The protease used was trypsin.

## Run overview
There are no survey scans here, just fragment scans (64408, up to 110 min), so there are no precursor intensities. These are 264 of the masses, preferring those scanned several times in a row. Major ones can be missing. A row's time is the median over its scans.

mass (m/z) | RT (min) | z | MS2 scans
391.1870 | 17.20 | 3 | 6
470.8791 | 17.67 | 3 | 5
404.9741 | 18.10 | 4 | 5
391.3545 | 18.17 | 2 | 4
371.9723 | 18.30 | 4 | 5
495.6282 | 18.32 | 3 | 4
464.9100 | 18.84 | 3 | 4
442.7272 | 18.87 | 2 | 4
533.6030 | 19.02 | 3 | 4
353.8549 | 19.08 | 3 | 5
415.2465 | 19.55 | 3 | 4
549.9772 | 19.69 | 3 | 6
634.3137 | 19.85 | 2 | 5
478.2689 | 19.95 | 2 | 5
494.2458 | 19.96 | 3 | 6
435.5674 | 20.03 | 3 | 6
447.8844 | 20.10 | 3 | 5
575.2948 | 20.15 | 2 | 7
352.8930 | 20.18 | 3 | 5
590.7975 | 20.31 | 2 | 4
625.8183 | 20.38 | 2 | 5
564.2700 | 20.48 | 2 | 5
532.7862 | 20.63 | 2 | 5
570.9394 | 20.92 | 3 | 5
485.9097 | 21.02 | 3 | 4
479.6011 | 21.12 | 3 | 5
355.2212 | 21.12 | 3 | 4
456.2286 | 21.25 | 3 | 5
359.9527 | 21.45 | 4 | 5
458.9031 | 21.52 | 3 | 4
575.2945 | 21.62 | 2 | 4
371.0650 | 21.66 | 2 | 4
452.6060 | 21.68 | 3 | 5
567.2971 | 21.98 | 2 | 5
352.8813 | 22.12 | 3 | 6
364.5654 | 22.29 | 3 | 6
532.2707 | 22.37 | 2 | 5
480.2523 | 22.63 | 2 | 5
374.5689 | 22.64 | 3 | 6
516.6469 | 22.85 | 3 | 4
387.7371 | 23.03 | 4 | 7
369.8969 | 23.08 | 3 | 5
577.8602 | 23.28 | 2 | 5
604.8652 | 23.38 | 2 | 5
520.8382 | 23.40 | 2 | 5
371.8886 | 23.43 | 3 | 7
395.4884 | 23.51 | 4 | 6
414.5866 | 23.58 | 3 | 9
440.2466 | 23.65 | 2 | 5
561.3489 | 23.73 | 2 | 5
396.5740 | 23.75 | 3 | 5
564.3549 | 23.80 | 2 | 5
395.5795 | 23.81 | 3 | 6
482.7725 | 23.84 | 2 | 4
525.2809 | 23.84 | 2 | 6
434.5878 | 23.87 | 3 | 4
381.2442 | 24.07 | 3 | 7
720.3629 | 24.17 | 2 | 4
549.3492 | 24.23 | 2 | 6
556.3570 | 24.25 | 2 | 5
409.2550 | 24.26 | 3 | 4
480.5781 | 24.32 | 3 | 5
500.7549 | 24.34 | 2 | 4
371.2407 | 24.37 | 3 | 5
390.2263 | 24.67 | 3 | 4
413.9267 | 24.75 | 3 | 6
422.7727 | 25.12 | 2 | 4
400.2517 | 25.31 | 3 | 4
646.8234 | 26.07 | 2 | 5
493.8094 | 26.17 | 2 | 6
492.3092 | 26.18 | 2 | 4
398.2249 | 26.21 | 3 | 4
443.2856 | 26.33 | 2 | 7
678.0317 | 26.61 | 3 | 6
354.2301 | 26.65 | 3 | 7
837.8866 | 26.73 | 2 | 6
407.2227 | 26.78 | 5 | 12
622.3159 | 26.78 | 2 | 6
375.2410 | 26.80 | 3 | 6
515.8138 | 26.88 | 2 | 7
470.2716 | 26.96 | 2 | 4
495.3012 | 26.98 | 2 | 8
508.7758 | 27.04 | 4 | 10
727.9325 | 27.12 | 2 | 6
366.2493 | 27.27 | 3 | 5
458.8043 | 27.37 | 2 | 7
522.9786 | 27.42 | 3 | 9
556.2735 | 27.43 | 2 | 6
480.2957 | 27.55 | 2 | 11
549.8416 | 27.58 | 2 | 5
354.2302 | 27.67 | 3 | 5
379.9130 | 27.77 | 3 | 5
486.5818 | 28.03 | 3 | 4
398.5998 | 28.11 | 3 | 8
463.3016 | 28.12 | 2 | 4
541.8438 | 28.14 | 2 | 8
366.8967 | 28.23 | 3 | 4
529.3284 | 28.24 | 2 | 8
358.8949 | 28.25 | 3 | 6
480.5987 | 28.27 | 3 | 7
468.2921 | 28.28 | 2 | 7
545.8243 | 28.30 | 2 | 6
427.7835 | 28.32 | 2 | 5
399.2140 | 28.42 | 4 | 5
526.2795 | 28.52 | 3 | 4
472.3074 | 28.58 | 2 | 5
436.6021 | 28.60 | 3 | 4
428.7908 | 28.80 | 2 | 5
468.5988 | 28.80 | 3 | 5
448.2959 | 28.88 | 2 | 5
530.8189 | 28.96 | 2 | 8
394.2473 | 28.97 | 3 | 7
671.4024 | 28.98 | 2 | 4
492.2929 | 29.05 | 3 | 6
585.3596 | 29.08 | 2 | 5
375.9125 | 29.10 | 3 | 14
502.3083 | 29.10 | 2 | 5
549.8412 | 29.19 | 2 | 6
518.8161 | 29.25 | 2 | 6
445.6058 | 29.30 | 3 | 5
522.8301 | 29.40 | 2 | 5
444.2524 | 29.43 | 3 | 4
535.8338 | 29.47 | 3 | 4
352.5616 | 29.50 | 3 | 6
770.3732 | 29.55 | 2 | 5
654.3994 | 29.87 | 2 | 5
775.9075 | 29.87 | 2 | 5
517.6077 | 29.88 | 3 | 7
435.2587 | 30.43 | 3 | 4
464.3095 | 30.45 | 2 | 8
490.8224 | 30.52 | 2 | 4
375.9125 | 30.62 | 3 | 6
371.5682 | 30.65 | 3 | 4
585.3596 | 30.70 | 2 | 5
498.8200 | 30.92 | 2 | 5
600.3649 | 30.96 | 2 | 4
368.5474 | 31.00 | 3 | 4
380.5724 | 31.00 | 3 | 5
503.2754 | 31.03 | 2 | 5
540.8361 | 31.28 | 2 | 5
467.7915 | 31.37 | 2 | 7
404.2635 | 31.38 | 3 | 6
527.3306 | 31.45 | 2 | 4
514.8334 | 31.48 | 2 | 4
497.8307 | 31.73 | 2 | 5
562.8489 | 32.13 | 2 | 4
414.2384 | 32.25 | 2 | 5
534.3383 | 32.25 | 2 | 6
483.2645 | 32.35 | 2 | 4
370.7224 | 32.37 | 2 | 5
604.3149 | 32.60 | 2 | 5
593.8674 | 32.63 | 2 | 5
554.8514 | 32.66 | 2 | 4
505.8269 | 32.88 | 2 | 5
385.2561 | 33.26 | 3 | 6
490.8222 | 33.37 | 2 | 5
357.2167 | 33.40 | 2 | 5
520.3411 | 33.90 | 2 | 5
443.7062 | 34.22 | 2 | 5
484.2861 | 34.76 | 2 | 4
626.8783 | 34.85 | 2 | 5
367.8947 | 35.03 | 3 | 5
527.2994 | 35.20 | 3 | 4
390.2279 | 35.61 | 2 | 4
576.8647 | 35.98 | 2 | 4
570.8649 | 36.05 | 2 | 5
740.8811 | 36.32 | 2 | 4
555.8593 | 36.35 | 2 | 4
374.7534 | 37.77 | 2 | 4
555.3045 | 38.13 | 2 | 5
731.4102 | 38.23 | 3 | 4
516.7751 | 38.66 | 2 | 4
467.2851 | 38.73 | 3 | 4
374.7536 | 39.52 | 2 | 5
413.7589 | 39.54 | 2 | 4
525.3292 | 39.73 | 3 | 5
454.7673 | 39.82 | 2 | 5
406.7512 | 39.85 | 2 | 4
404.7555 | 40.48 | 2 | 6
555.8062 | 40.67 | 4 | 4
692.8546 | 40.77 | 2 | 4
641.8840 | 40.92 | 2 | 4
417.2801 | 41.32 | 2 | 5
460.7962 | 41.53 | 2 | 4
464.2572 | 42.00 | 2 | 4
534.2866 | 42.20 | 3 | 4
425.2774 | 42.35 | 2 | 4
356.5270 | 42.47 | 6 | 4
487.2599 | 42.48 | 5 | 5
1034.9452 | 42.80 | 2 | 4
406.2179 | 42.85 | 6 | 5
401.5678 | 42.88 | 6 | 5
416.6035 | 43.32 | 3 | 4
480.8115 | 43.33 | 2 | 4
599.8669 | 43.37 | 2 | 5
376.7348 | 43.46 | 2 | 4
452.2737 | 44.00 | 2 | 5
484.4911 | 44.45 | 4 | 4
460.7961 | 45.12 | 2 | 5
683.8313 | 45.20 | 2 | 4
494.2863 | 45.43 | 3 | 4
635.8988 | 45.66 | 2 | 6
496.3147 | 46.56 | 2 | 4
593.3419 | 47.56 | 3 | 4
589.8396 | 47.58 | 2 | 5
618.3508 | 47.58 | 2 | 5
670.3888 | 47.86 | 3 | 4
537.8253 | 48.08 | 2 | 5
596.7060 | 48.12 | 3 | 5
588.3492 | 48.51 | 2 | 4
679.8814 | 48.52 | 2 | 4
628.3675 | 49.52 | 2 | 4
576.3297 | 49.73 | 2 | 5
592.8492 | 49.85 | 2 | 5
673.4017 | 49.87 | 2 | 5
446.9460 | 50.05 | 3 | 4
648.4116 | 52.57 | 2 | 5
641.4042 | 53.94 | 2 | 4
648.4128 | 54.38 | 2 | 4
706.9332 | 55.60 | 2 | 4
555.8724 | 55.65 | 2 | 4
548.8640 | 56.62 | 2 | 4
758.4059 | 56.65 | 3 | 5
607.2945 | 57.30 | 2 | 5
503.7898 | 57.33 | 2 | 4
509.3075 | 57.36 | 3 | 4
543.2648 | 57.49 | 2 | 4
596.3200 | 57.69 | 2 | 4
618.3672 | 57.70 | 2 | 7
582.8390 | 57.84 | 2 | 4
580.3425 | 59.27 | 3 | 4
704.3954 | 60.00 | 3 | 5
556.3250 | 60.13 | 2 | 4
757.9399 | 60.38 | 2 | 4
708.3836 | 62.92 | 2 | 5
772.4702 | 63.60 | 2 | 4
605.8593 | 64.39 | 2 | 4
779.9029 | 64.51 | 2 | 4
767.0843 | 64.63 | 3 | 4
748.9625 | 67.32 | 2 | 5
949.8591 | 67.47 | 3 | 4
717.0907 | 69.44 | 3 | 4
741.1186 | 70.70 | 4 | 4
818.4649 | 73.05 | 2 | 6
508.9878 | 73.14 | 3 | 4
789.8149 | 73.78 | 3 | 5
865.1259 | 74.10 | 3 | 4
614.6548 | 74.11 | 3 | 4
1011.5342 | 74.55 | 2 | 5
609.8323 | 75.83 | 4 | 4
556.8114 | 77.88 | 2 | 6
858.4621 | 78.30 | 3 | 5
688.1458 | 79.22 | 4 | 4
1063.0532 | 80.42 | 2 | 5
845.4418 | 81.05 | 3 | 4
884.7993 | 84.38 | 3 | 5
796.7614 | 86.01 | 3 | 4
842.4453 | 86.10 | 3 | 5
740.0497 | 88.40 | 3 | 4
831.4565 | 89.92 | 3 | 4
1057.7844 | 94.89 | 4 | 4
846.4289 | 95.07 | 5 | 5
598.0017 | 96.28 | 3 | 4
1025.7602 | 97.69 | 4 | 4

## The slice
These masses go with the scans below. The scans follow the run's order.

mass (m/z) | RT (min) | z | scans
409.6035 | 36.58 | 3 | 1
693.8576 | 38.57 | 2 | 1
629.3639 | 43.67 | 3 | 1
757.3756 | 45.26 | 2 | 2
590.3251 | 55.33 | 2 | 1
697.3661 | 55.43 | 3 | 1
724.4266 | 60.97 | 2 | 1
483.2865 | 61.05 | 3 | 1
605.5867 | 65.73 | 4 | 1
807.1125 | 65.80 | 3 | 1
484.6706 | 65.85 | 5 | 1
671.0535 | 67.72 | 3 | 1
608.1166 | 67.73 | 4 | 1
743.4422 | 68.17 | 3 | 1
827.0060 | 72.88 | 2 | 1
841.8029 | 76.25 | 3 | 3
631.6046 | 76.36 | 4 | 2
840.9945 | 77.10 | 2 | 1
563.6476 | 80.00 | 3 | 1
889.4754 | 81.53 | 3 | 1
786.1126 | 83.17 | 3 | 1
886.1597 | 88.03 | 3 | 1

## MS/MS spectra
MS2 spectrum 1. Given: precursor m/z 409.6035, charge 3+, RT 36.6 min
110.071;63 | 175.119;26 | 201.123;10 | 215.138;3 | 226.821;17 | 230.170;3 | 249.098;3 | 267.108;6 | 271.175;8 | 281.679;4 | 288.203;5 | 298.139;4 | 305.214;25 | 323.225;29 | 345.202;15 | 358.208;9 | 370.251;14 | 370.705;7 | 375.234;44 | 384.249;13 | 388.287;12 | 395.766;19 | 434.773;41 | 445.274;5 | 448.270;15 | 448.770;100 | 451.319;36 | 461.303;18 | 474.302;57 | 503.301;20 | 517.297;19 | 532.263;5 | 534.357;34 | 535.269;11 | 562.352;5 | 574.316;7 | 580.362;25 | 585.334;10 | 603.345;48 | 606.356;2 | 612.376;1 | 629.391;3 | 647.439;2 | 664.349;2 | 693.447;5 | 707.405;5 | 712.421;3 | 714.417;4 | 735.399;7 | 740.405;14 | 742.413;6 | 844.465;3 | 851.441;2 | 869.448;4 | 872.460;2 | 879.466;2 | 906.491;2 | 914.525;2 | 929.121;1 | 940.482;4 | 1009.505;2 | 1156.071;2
Interpreted peaks: -
Candidates: none found

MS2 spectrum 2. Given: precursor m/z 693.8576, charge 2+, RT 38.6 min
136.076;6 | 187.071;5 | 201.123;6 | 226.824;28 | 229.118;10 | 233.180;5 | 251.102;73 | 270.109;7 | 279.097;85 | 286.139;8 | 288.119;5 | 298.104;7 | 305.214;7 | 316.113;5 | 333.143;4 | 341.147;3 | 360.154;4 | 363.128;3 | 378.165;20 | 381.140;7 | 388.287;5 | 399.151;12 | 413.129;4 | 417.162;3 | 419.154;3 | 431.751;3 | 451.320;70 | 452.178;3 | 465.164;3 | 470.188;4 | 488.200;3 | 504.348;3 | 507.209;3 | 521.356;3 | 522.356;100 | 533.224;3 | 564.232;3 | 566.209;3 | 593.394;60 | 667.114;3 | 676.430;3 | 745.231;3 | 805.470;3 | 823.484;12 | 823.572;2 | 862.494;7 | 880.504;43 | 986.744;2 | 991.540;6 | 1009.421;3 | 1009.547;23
Interpreted peaks:
451.320  y1 +K(+304.21)
522.356  y2 +A
593.394  y3 +A
823.484  y5 +ET
880.504  y6 +G
1009.547  y7 +E
279.097  b2 +DY
378.165  b3 +V
507.209  b4 +E
564.232  b5 +G
504.348  y2-18
676.430  y4-18
805.470  y5-18
862.494  y6-18
431.751  y6-18^2
991.540  y7-18
360.154  b3-18
251.102  a2
187.071  internal EG
201.123  internal VE-28
229.118  internal VE
270.109  internal GET-18
286.139  internal VEG
288.119  internal GET
298.104  internal EGE-18
316.113  internal EGE
417.162  internal EGET
136.076  immonium Y
305.214  whole tag
Candidates:
1) DYVEGETAAK(+304.21)	confident

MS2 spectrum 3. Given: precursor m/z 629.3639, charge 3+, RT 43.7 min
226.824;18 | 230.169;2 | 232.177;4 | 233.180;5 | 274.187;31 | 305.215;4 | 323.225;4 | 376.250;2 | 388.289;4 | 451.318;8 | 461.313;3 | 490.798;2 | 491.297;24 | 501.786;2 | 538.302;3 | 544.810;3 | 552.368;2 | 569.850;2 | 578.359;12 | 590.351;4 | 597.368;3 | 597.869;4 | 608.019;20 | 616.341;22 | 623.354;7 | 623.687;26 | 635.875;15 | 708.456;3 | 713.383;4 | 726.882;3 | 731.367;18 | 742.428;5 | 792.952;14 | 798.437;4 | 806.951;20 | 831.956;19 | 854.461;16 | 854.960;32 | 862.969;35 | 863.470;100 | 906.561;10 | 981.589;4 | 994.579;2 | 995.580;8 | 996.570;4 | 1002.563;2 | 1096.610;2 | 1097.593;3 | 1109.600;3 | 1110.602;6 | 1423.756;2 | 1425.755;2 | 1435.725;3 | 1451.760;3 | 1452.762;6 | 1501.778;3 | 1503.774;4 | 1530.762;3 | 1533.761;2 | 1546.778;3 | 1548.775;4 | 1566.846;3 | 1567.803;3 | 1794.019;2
Interpreted peaks:
274.187  y2 +VR
616.341  y5 +VNE
731.367  y6 +D
1425.755  y9 +FK(+304.21)D
713.383  y9^2
461.313  b1 +(+304.21)-R
578.359  b4^2 +FK(+304.21)D
635.875  b5^2 +D
742.428  b7^2 +VN
806.951  b8^2 +E
569.850  b4-17^2
798.437  b8-17^2
623.354  prec-18^3
623.687  prec-17^3
305.215  whole tag
Candidates:
1) (+304.21)-RFK(+304.21)DDVNEVR	fairly confident

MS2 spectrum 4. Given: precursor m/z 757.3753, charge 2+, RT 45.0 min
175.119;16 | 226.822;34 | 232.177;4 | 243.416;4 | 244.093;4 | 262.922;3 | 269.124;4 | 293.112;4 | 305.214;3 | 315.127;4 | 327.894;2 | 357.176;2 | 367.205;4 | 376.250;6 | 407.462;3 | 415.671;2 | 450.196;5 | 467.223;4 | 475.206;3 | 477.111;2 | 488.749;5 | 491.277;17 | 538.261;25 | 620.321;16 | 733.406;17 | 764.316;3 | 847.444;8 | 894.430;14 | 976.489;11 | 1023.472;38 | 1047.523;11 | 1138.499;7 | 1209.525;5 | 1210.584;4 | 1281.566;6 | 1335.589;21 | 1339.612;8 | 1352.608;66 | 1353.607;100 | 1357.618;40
Interpreted peaks:
175.119  y1 +R
467.223  y3 +YE
538.261  y4 +A
894.430  y7 +INE
1023.472  y8 +Q(+0.98)
1138.499  y9 +D
376.250  b1 +(+304.21)-A
491.277  b2 +D
620.321  b3 +Q(+0.98)
733.406  b4 +I
847.444  b5 +N
976.489  b6 +E
1047.523  b7 +A
1210.584  b8 +Y
450.196  y3-17
764.316  y6-17
315.127  internal NEA
357.176  internal Q(+0.98)IN
305.214  whole tag
Candidates:
1) (+304.21)-ADQ(+0.98)INEAYER	confident

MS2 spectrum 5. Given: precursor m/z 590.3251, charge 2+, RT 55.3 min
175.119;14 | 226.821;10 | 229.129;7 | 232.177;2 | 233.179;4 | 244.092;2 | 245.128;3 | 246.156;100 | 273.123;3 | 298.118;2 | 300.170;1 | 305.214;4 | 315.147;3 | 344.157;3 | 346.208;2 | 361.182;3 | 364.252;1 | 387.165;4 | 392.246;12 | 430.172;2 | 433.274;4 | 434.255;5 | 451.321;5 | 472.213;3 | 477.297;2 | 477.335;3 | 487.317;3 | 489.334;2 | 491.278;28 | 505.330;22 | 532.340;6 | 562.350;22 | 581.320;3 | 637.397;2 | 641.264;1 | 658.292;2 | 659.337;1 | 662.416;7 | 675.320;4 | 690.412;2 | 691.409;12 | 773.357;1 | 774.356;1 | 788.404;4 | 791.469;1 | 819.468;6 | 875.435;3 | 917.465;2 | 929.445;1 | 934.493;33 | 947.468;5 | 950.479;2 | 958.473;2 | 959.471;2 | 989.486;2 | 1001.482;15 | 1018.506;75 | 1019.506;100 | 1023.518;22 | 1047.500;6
Interpreted peaks:
175.119  y1 +R
246.156  y2 +A
361.182  y3 +D
675.320  y5 +WQ
788.404  y6 +L
392.246  b1 +(+304.21)-S
505.330  b2 +L
691.409  b3 +W
819.468  b4 +Q
934.493  b5 +D
229.129  y2-17
344.157  y3-17
472.213  y4-17
658.292  y5-17
487.317  b2-18
917.465  b5-17
364.252  a1
477.335  a2
791.469  a4
581.320  prec-18^2
430.172  internal WQD
305.214  whole tag
Candidates:
1) (+304.21)-SLWQDAR	confident

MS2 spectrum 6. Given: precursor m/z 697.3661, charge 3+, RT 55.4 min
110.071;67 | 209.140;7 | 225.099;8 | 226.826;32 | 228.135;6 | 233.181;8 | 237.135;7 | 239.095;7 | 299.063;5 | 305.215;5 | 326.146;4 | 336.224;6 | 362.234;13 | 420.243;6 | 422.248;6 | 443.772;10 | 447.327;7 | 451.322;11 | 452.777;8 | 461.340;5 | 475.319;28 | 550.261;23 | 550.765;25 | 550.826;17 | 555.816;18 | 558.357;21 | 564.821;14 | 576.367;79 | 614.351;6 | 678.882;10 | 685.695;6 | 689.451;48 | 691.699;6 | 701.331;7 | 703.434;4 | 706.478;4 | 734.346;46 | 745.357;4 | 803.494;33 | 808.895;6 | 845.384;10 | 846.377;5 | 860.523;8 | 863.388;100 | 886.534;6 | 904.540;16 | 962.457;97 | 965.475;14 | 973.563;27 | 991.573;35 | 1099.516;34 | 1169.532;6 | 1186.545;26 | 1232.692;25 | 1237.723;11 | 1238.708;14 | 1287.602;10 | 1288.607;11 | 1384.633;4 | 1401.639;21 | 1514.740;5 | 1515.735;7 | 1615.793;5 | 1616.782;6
Interpreted peaks:
734.346  y6
863.388  y7 +E
962.457  y8 +V
1099.516  y9 +H
550.261  y9^2
1186.545  y10 +S
1287.602  y11 +T
1401.639  y12 +N
362.234  b1 +(+304.21)-G
475.319  b2 +I
576.367  b3 +T
689.451  b4 +I
803.494  b5 +N
904.540  b6 +T
991.573  b7 +S
564.821  b8^2 +H
614.351  b9^2 +V
845.384  y7-18
558.357  b3-18
886.534  b6-18
973.563  b7-18
555.816  b8-18^2
447.327  a2
209.140  internal HV-28
225.099  internal SH
228.135  internal IN
237.135  internal HV
326.146  internal TSH
110.071  immonium H
305.215  whole tag
550.765  y9^2 M+1
1288.607  y11 M+1
Candidates:
1) (+304.21)-GITINTSHVEYD(-18.01)TPTR	doubtful
2) (+304.21)-GITINTSHVEYDT(-18.01)PTR	doubtful
3) (+304.21)-GITINTSHVEYDTPT(-18.01)R	doubtful
The fragments leave the site open.

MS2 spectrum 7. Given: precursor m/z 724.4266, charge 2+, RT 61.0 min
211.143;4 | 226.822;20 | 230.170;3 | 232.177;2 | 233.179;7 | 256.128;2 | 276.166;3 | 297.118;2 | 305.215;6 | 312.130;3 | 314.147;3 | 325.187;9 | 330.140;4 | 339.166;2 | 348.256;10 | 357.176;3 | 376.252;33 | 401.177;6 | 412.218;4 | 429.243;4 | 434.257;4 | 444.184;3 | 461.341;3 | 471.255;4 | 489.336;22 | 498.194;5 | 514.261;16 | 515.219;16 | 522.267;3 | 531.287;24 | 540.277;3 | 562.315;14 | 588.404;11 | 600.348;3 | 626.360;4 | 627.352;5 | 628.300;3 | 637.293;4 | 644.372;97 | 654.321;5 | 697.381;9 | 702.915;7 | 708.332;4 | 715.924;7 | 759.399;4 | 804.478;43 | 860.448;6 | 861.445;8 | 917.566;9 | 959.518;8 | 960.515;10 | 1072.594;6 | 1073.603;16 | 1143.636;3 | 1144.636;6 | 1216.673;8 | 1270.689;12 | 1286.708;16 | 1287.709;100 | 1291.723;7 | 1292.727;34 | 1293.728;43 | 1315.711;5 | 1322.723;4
Interpreted peaks:
276.166  y2 +TR
531.287  y5 +PGT
644.372  y6 +I
759.399  y7 +D
860.448  y8 +T
959.518  y9 +V
1072.594  y10 +I
376.252  b1 +(+304.21)-A
489.336  b2 +I
588.404  b3 +V
804.478  b5 +TD
917.566  b6 +I
514.261  y5-17
626.360  y6-18
627.352  y6-17
471.255  y9-18^2
348.256  a1
461.341  a2
211.143  internal IP
256.128  internal PGT
357.176  internal PGTT
305.215  whole tag
Candidates:
1) (+304.21)-AIVTDIPGTTR	confident

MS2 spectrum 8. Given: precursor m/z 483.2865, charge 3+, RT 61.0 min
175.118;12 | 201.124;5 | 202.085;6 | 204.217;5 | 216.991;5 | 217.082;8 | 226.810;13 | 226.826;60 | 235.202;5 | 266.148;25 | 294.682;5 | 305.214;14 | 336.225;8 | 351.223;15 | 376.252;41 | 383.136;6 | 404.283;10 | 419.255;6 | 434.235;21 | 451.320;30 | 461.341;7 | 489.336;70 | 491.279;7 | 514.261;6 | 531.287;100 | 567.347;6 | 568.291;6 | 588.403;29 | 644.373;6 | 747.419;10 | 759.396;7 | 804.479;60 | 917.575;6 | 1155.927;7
Same neutral mass as scan 7, in a different charge state and at about the same time. Shared peaks include scan 7's b1, b2, b3, b5, y5, y6 and y7.
Interpreted peaks:
175.118  y1 +R
434.235  y4 +GTT
531.287  y5 +P
266.148  y5^2
644.373  y6 +I
759.396  y7 +D
376.252  b1 +(+304.21)-A
489.336  b2 +I
588.403  b3 +V
804.479  b5 +TD
514.261  y5-17
461.341  a2
201.124  internal VT
217.082  internal TD
305.214  whole tag
Candidates:
1) (+304.21)-AIVTDIPGTTR	confident

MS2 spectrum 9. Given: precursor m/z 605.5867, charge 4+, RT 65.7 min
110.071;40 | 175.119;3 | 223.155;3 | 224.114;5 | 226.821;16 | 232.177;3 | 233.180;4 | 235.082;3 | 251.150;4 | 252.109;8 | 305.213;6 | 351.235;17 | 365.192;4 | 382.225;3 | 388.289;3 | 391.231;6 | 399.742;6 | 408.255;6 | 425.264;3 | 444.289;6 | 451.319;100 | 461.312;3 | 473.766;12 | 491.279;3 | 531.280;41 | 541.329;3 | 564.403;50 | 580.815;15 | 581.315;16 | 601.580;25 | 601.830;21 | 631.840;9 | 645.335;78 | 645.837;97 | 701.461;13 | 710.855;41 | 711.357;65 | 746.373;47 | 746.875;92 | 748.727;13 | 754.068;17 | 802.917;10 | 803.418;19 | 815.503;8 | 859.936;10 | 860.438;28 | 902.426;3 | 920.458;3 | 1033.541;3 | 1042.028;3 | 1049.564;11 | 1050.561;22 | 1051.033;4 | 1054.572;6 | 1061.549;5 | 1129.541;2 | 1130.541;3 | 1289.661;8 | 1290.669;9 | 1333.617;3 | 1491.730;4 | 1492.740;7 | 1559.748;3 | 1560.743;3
Interpreted peaks:
451.319  y1 +K(+304.21)
564.403  y2 +I
701.461  y3 +H
351.235  y3^2
815.503  y4 +N
408.255  y4^2
461.312  b1 +(+304.21)-R
473.766  b6^2
1061.549  b7 +D
531.280  b7^2
580.815  b8^2 +V
1289.661  b9 +E
645.335  b9^2
710.855  b10^2 +M
1491.730  b11 +A
746.373  b11^2
802.917  b12^2 +I
859.936  b13^2 +N
399.742  y4-17^2
223.155  internal HI-28
224.114  internal NH-28
251.150  internal HI
252.109  internal NH
365.192  internal INH
110.071  immonium H
305.213  whole tag
581.315  b8^2 M+1
645.837  b9^2 M+1
711.357  b10^2 M+1
803.418  b12^2 M+1
1290.669  b9 M+1
1492.740  b11 M+1
Candidates:
1) (+304.21)-RPVSSDDVEMAINHIK(+304.21)	fairly confident
2) (+304.21)-RPVSSDDVEMALNHIK(+304.21)	doubtful
These differ only by I and L, which have the same mass.

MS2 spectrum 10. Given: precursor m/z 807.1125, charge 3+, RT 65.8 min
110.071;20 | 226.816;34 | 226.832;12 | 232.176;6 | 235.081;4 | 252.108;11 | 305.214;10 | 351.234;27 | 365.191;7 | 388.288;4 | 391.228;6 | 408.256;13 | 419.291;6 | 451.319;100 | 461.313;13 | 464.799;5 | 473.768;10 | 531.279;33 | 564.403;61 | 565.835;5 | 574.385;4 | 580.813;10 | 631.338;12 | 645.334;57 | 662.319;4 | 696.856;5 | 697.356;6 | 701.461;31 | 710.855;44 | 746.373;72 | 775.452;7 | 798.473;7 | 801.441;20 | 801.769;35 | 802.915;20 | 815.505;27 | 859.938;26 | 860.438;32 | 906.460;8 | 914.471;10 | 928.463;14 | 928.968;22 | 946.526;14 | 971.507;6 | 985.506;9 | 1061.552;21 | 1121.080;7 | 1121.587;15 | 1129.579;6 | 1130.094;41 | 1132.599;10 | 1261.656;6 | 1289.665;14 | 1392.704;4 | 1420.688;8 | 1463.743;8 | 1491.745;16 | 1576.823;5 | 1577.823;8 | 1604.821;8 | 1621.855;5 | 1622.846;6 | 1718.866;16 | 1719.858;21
Same neutral mass as scan 9, at another charge and at about the same time. Shared peaks include that scan's b12^2, b13^2, y1, y2, y3, y3^2, y4 and y4^2.
Interpreted peaks:
451.319  y1 +K(+304.21)
564.403  y2 +I
701.461  y3 +H
351.234  y3^2
815.505  y4 +N
408.256  y4^2
464.799  y5^2 +I
565.835  y7^2 +MA
461.313  b1 +(+304.21)-R
946.526  b6
473.768  b6^2
1061.552  b7 +D
531.279  b7^2
580.813  b8^2 +V
1289.665  b9 +E
645.334  b9^2
710.855  b10^2 +M
1491.745  b11 +A
746.373  b11^2
1604.821  b12 +I
802.915  b12^2
1718.866  b13 +N
859.938  b13^2
928.463  b14^2 +H
798.473  y4-17
1463.743  a11
1576.823  a12
801.441  prec-17^3
252.108  internal NH
365.191  internal INH
110.071  immonium H
305.214  whole tag
801.769  prec-17^3 M+1
860.438  b13^2 M+1
928.968  b14^2 M+1
1577.823  a12 M+1
1719.858  b13 M+1
Candidates:
1) (+304.21)-RPVSSDDVEMAINHIK(+304.21)	fairly confident
2) (+304.21)-RPVSSDDVEMALNHIK(+304.21)	doubtful
These differ only by I and L, which have the same mass.

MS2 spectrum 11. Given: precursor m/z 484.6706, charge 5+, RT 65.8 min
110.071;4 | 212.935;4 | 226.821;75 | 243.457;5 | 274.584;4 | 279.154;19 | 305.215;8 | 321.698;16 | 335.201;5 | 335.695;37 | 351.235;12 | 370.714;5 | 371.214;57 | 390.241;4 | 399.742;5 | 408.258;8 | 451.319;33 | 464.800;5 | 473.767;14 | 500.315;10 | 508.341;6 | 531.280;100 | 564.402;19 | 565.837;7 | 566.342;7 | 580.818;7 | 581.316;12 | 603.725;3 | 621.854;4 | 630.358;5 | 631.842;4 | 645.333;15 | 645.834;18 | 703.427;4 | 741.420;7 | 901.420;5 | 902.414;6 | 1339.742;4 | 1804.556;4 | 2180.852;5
Same neutral mass as scan 10, in a different charge state and at about the same time. The peaks in common include that scan's b8^2, b9^2, y1, y2, y3^2, y4^2, y5^2 and y7^2.
Interpreted peaks:
451.319  y1 +K(+304.21)
564.402  y2 +I
351.235  y3^2 +H
408.258  y4^2 +N
464.800  y5^2 +I
500.315  y6^2 +A
565.837  y7^2 +M
630.358  y8^2 +E
473.767  b6^2
531.280  b7^2 +D
580.818  b8^2 +V
645.333  b9^2 +E
399.742  y4-17^2
621.854  y8-17^2
110.071  immonium H
305.215  whole tag
566.342  y7^2 M+1
645.834  b9^2 M+1
Candidates:
1) (+304.21)-RPVSSDDVEMAINHIK(+304.21)	fairly confident
2) (+304.21)-RPVSSDDVEMALNHIK(+304.21)	doubtful
These differ only by I and L, which have the same mass.

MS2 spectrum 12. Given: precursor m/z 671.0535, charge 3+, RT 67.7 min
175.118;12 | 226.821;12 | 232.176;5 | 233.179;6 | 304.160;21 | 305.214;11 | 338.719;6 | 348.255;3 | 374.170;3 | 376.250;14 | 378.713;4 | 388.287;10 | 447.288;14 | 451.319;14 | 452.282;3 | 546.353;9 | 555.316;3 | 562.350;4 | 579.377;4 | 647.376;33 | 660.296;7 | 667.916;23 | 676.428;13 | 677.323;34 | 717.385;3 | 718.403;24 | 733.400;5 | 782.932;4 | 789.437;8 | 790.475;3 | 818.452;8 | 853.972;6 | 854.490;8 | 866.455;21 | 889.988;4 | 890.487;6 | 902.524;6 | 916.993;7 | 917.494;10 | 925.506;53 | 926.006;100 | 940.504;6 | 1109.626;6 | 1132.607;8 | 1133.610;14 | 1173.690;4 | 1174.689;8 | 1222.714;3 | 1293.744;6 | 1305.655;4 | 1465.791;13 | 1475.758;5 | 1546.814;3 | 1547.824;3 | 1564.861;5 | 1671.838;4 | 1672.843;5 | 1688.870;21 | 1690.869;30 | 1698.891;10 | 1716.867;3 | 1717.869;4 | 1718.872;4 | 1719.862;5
Interpreted peaks:
175.118  y1 +R
304.160  y2 +E
677.323  y5 +PFE
1109.626  y6 +K(+304.21)
555.316  y6^2
1222.714  y7 +L
1293.744  y8 +A
647.376  y8^2
1465.791  y10 +GD
733.400  y10^2
1564.861  y11 +V
782.932  y11^2
818.452  y12^2 +A
376.250  b1 +(+304.21)-A
447.288  b2 +A
546.353  b3 +V
718.403  b5 +GD
789.437  b6 +A
902.524  b7 +L
667.916  b8^2 +K(+304.21)
854.490  b11^2 +PFE
660.296  y5-17
1547.824  y11-17
348.255  a1
374.170  internal PFE
305.214  whole tag
Candidates:
1) (+304.21)-AAVGDALK(+304.21)PFEER	confident

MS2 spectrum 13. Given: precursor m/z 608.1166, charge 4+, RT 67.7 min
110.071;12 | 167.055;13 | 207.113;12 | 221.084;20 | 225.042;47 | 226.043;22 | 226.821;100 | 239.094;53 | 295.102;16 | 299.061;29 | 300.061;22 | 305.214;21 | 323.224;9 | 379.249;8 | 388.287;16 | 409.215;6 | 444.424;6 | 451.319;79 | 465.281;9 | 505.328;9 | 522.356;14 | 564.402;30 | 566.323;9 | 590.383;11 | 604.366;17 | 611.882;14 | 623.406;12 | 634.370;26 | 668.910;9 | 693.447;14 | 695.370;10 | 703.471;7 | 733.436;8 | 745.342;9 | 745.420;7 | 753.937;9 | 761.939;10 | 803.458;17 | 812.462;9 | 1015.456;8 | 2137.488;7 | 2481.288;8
Interpreted peaks:
451.319  y1 +K(+304.21)
564.402  y2 +L
693.447  y3 +E
505.328  b2 +(+304.21)-SL
634.370  b3 +E
733.436  b4 +V
611.882  b6^2 +GK(+304.21)
668.910  b7^2 +N
761.939  b9^2 +GE
812.462  b10^2 +T
803.458  b10-18^2
305.214  whole tag
Candidates:
1) (+304.21)-SLEVGK(+304.21)NGETLELK(+304.21)	confident

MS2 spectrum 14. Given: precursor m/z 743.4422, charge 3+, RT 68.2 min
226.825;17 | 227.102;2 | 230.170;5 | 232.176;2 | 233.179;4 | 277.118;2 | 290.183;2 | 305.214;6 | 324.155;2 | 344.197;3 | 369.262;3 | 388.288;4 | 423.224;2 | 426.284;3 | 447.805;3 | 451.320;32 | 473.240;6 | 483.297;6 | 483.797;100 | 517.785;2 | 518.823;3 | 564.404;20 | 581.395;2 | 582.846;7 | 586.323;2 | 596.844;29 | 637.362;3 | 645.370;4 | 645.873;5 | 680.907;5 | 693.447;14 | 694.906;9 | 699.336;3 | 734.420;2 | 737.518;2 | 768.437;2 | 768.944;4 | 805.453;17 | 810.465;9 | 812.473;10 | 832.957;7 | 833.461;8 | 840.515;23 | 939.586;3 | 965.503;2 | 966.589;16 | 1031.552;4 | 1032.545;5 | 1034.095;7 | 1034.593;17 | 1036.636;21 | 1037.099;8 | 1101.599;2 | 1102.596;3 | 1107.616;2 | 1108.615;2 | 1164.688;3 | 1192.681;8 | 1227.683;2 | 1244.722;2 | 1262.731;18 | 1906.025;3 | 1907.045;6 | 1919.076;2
Interpreted peaks:
451.320  y1 +K(+304.21)
564.404  y2 +I
693.447  y3 +E
840.515  y4 +F
939.586  y5 +V
1036.636  y6 +P
518.823  y6^2
1262.731  y8 +PE
737.518  b1 +(+304.21)-K(+304.21)
369.262  b1^2
426.284  b2^2 +N
966.589  b3 +D
483.797  b3^2
1192.681  b5 +PE
596.844  b5^2
645.370  b6^2 +P
694.906  b7^2 +V
768.437  b8^2 +F
832.957  b9^2 +E
1244.722  y8-18
1164.688  a5
227.102  internal PE
277.118  internal FE
324.155  internal PEP
344.197  internal PVF
423.224  internal PEPV
473.240  internal EPVF
586.323  internal PVFEI
699.336  internal PEPVFE
305.214  whole tag
645.873  b6^2 M+1
768.944  b8^2 M+1
833.461  b9^2 M+1
Candidates:
1) (+304.21)-K(+304.21)NDPEPVFEIK(+304.21)	confident

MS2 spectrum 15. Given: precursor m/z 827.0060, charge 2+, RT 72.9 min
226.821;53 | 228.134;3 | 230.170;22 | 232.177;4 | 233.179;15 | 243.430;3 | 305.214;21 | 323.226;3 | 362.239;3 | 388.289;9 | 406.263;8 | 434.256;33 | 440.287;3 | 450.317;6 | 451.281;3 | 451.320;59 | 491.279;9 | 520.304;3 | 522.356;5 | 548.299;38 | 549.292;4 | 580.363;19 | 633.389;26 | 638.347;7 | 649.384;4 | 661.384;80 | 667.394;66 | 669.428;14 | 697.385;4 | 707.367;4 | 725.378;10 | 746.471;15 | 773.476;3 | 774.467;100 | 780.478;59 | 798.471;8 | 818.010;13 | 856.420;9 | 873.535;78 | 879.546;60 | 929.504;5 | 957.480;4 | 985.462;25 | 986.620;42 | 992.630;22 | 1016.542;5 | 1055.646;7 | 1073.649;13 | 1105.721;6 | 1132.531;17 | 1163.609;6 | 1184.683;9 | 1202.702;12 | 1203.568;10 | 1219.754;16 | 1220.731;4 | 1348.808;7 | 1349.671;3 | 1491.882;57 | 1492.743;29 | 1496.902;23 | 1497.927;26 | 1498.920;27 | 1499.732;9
Interpreted peaks:
451.320  y1 +K(+304.21)
580.363  y2 +E
667.394  y3 +S
780.478  y4 +L
879.546  y5 +V
992.630  y6 +I
1105.721  y7 +L
1219.754  y8 +N
434.256  b1 +(+304.21)-E
548.299  b2 +N
661.384  b3 +L
774.467  b4 +I
873.535  b5 +V
986.620  b6 +L
1073.649  b7 +S
1202.702  b8 +E
649.384  y3-18
1055.646  b7-18
1184.683  b8-18
406.263  a1
520.304  a2
633.389  a3
746.471  a4
228.134  internal NL
440.287  internal NLIV
305.214  whole tag
Candidates:
1) (+304.21)-ENLIVLSEK(+304.21)	confident
Likely also present: (+304.21)-GEFSMEFAK(+304.21) [z=2] - b2 491.279, y2 522.356, b3 638.347, y3 669.428, b4 725.378, y4 798.471, b5 856.420, y5 929.504, b6 985.462, y6 1016.542, b7 1132.531, y7 1163.609, b8 1203.568

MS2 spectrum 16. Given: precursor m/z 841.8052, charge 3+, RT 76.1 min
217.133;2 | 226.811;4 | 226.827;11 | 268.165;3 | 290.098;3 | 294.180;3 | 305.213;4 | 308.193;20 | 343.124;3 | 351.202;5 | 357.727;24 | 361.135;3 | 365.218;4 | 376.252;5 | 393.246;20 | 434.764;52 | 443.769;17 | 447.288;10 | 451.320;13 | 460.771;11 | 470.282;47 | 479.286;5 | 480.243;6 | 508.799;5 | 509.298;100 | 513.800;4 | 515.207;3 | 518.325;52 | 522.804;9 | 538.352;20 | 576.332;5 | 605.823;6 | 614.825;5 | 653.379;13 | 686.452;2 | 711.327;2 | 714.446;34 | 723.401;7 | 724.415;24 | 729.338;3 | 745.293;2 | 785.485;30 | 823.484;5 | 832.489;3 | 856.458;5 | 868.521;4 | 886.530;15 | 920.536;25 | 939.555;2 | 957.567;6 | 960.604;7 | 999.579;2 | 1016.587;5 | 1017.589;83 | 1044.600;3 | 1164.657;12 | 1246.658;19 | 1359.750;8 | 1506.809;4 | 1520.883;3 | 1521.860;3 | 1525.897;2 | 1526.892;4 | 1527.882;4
Interpreted peaks:
451.320  y1 +K(+304.21)
538.352  y2 +S
653.379  y3 +D
724.415  y4 +A
823.484  y5 +V
920.536  y6 +P
460.771  y6^2
1017.589  y7 +P
509.298  y7^2
1164.657  y8 +F
376.252  b1 +(+304.21)-A
447.288  b2 +A
518.325  b3 +A
714.446  b5 +PV
785.485  b6 +A
886.530  b7 +T
957.567  b8 +A
1044.600  b9 +S
1246.658  b11 +SD
1359.750  b12 +I
1506.809  b13 +F
999.579  y7-18
868.521  b7-18
939.555  b8-18
686.452  a5
268.165  internal APV
290.098  internal SSD
294.180  internal PPV
361.135  internal ASSD
365.218  internal PPVA
480.243  internal PPVAD
305.213  whole tag
Candidates:
1) (+304.21)-AAAPVATASSDIFPPVADSK(+304.21)	confident

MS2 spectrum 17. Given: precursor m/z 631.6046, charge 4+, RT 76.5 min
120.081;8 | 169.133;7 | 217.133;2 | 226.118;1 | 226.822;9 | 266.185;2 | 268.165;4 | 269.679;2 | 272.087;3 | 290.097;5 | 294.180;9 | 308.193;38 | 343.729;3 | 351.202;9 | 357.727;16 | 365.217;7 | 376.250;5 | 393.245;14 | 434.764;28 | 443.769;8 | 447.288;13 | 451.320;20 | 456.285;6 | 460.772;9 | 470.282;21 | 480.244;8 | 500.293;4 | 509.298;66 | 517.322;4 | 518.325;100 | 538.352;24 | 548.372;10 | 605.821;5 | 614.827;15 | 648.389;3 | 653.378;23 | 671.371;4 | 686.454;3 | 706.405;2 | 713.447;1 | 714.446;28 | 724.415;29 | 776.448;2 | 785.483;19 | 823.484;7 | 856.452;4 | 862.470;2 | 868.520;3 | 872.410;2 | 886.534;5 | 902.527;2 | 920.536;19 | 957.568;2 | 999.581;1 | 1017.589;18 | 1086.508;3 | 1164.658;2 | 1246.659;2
The same neutral mass as scan 16, in a different charge state and at about the same time. Shared peaks include scan 16's y3, y4, y5, y6, y6^2, y7, y7^2 and y8.
Interpreted peaks:
451.320  y1 +K(+304.21)
538.352  y2 +S
269.679  y2^2
653.378  y3 +D
724.415  y4 +A
823.484  y5 +V
920.536  y6 +P
460.772  y6^2
1017.589  y7 +P
509.298  y7^2
1164.658  y8 +F
376.250  b1 +(+304.21)-A
447.288  b2 +A
518.325  b3 +A
714.446  b5 +PV
785.483  b6 +A
886.534  b7 +T
957.568  b8 +A
1246.659  b11 +SSD
706.405  y4-18
902.527  y6-18
999.581  y7-18
500.293  y7-18^2
868.520  b7-18
686.454  a5
268.165  internal APV
272.087  internal SSD-18
290.097  internal SSD
294.180  internal PPV
365.217  internal PPVA
480.244  internal PPVAD
120.081  immonium F
Candidates:
1) (+304.21)-AAAPVATASSDIFPPVADSK(+304.21)	confident

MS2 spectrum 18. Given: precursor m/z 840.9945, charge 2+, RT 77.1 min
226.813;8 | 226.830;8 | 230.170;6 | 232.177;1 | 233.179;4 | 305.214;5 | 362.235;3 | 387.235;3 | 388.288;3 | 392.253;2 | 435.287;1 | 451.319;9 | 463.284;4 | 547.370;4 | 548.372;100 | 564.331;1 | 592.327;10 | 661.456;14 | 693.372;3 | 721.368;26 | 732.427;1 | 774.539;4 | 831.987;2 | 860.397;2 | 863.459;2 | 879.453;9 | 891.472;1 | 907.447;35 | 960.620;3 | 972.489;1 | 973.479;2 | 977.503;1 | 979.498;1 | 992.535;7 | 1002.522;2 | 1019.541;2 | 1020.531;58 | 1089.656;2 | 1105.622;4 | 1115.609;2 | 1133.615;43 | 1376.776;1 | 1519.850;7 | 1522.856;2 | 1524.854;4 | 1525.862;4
Interpreted peaks:
451.319  y1 +K(+304.21)
548.372  y2 +P
661.456  y3 +I
774.539  y4 +L
960.620  y5 +W
1089.656  y6 +E
362.235  b1 +(+304.21)-G
463.284  b2 +T
592.327  b3 +E
721.368  b4 +E
907.447  b5 +W
1020.531  b6 +L
1133.615  b7 +I
1002.522  b6-18
1115.609  b7-18
435.287  a2
564.331  a3
693.372  a4
879.453  a5
992.535  a6
1105.622  a7
831.987  prec-18^2
305.214  whole tag
Candidates:
1) (+304.21)-GTEEWLIPK(+304.21)	confident

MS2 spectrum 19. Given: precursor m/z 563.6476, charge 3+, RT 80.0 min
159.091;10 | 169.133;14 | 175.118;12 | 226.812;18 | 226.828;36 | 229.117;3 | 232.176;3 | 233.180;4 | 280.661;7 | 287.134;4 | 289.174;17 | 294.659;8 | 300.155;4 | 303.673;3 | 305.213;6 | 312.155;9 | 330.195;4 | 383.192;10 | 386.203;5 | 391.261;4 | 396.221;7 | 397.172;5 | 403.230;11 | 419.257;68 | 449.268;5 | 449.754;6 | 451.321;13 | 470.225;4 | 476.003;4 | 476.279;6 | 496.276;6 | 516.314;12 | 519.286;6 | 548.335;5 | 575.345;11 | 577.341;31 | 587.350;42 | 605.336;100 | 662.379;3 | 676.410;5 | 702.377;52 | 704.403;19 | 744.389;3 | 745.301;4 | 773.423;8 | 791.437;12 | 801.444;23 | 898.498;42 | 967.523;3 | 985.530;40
Interpreted peaks:
175.118  y1 +R
403.230  y3 +VE
516.314  y4 +I
587.350  y5 +A
702.377  y6 +D
801.444  y7 +V
898.498  y8 +P
449.754  y8^2
985.530  y9 +S
419.257  b1 +(+304.21)-N
605.336  b2 +W
704.403  b3 +V
791.437  b4 +S
287.134  y2-17
386.203  y3-17
967.523  y9-18
773.423  b4-18
391.261  a1
577.341  a2
676.410  a3
229.117  internal VE
300.155  internal DAI
312.155  internal PVD
383.192  internal PVDA
496.276  internal PVDAI
159.091  immonium W
305.213  whole tag
Candidates:
1) (+304.21)-NWVSPVDAIVER	confident

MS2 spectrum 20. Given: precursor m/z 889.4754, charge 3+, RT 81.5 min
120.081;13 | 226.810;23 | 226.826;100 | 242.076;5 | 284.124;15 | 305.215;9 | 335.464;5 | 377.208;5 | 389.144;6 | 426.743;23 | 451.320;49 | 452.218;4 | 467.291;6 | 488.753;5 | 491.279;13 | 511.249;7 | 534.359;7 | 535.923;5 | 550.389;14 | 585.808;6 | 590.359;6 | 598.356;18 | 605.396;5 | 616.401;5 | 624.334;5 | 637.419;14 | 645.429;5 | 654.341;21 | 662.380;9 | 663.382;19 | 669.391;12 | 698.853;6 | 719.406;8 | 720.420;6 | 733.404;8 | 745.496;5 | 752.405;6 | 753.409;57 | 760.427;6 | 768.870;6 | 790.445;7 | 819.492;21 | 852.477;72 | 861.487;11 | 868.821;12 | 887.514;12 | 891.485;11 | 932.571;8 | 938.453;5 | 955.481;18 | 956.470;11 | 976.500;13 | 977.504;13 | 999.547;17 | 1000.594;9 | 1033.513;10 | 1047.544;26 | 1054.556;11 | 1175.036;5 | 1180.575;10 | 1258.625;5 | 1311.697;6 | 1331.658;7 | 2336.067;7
Interpreted peaks:
451.320  y1 +K(+304.21)
550.389  y2 +V
637.419  y3 +S
887.514  y5 +SY
1000.594  y6 +L
733.404  b4
976.500  b6 +NE
1033.513  b7 +G
1180.575  b8 +F
120.081  immonium F
305.215  whole tag
977.504  b6 M+1
Candidates:
1) (+304.21)-EALDNEGFTNTGILSYSVK(+304.21)	confident

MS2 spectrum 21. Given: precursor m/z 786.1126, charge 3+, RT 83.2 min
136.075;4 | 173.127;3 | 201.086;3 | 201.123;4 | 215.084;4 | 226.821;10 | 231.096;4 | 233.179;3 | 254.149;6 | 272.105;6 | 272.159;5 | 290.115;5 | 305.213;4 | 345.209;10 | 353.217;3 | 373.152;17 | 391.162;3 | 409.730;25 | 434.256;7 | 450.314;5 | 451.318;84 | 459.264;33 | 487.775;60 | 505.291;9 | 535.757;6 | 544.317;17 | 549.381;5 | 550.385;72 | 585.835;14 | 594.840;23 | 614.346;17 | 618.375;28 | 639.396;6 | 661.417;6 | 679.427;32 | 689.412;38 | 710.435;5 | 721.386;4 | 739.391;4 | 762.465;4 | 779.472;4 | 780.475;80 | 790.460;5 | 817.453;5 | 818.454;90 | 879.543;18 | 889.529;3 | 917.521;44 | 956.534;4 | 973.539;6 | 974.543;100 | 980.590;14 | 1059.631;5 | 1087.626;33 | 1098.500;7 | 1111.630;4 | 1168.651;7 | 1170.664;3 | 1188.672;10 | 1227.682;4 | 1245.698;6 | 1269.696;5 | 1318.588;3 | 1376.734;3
Interpreted peaks:
451.318  y1 +K(+304.21)
550.385  y2 +V
679.427  y3 +E
780.475  y4 +T
879.543  y5 +V
980.590  y6 +T
1111.630  y7 +M
1168.651  y8 +G
1269.696  y9 +T
434.256  b1 +(+304.21)-E
505.291  b2 +A
618.375  b3 +L
689.412  b4 +A
818.454  b5 +E
917.521  b6 +V
974.543  b7 +G
1087.626  b8 +I
1188.672  b9 +T
1245.698  b10 +G
1376.734  b11 +M
661.417  y3-18
762.465  y4-18
956.534  b7-18
1170.664  b9-18
1227.682  b10-18
790.460  a5
889.529  a6
1059.631  a8
173.127  internal TV-28
201.086  internal AE
201.123  internal TV
231.096  internal TE
254.149  internal GIT-18
272.105  internal TGM-18
272.159  internal GIT
290.115  internal TGM
391.162  internal TGMT
305.213  whole tag
Candidates:
1) (+304.21)-EALAEVGITGMTVTEVK(+304.21)	confident

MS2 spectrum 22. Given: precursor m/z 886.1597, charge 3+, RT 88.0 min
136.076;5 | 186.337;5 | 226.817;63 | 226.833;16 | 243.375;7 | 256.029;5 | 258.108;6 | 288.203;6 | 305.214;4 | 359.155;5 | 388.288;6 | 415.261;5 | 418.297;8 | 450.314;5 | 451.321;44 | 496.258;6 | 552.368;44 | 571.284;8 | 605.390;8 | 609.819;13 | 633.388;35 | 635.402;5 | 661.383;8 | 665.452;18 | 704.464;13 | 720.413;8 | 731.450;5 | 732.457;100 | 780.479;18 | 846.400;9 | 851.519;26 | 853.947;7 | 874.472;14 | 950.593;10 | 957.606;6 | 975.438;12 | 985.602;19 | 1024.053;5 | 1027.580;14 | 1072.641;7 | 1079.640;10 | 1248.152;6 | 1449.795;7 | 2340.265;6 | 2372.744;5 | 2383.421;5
Interpreted peaks:
451.321  y1 +K(+304.21)
552.368  y2 +T
665.452  y3 +L
780.479  y4 +D
851.519  y5 +A
950.593  y6 +V
1079.640  y7 +E
418.297  b1 +(+304.21)-L
633.388  b3 +SQ
732.457  b4 +V
985.602  b7 +PGV
1072.641  b8 +S
1449.795  b11 +FTE
605.390  a3
704.464  a4
957.606  a7
258.108  internal EQ
359.155  internal TEQ
305.214  whole tag
Candidates:
1) (+304.21)-LSQVPGVSFTEQEVADLTK(+304.21)	confident

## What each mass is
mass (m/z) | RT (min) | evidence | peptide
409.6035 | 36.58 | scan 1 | unassigned
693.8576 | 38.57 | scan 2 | DYVEGETAAK(+304.21)
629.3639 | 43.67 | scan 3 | (+304.21)-RFK(+304.21)DDVNEVR
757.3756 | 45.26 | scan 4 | (+304.21)-ADQ(+0.98)INEAYER
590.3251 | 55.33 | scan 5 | (+304.21)-SLWQDAR
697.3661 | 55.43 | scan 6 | (+304.21)-GITINTSHVEYD(-18.01)TPTR (site uncertain)
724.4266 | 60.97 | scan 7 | (+304.21)-AIVTDIPGTTR
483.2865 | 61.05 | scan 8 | (+304.21)-AIVTDIPGTTR
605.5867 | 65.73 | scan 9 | (+304.21)-RPVSSDDVEMAINHIK(+304.21)
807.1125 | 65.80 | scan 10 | (+304.21)-RPVSSDDVEMAINHIK(+304.21)
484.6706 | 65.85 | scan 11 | (+304.21)-RPVSSDDVEMAINHIK(+304.21)
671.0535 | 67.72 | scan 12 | (+304.21)-AAVGDALK(+304.21)PFEER
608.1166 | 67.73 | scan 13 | (+304.21)-SLEVGK(+304.21)NGETLELK(+304.21)
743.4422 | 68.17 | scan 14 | (+304.21)-K(+304.21)NDPEPVFEIK(+304.21)
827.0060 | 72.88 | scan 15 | (+304.21)-ENLIVLSEK(+304.21)
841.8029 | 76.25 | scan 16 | (+304.21)-AAAPVATASSDIFPPVADSK(+304.21)
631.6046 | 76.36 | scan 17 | (+304.21)-AAAPVATASSDIFPPVADSK(+304.21)
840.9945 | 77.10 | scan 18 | (+304.21)-GTEEWLIPK(+304.21)
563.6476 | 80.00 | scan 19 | (+304.21)-NWVSPVDAIVER
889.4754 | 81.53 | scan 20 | (+304.21)-EALDNEGFTNTGILSYSVK(+304.21)
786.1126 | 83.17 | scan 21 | (+304.21)-EALAEVGITGMTVTEVK(+304.21)
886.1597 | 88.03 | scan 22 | (+304.21)-LSQVPGVSFTEQEVADLTK(+304.21)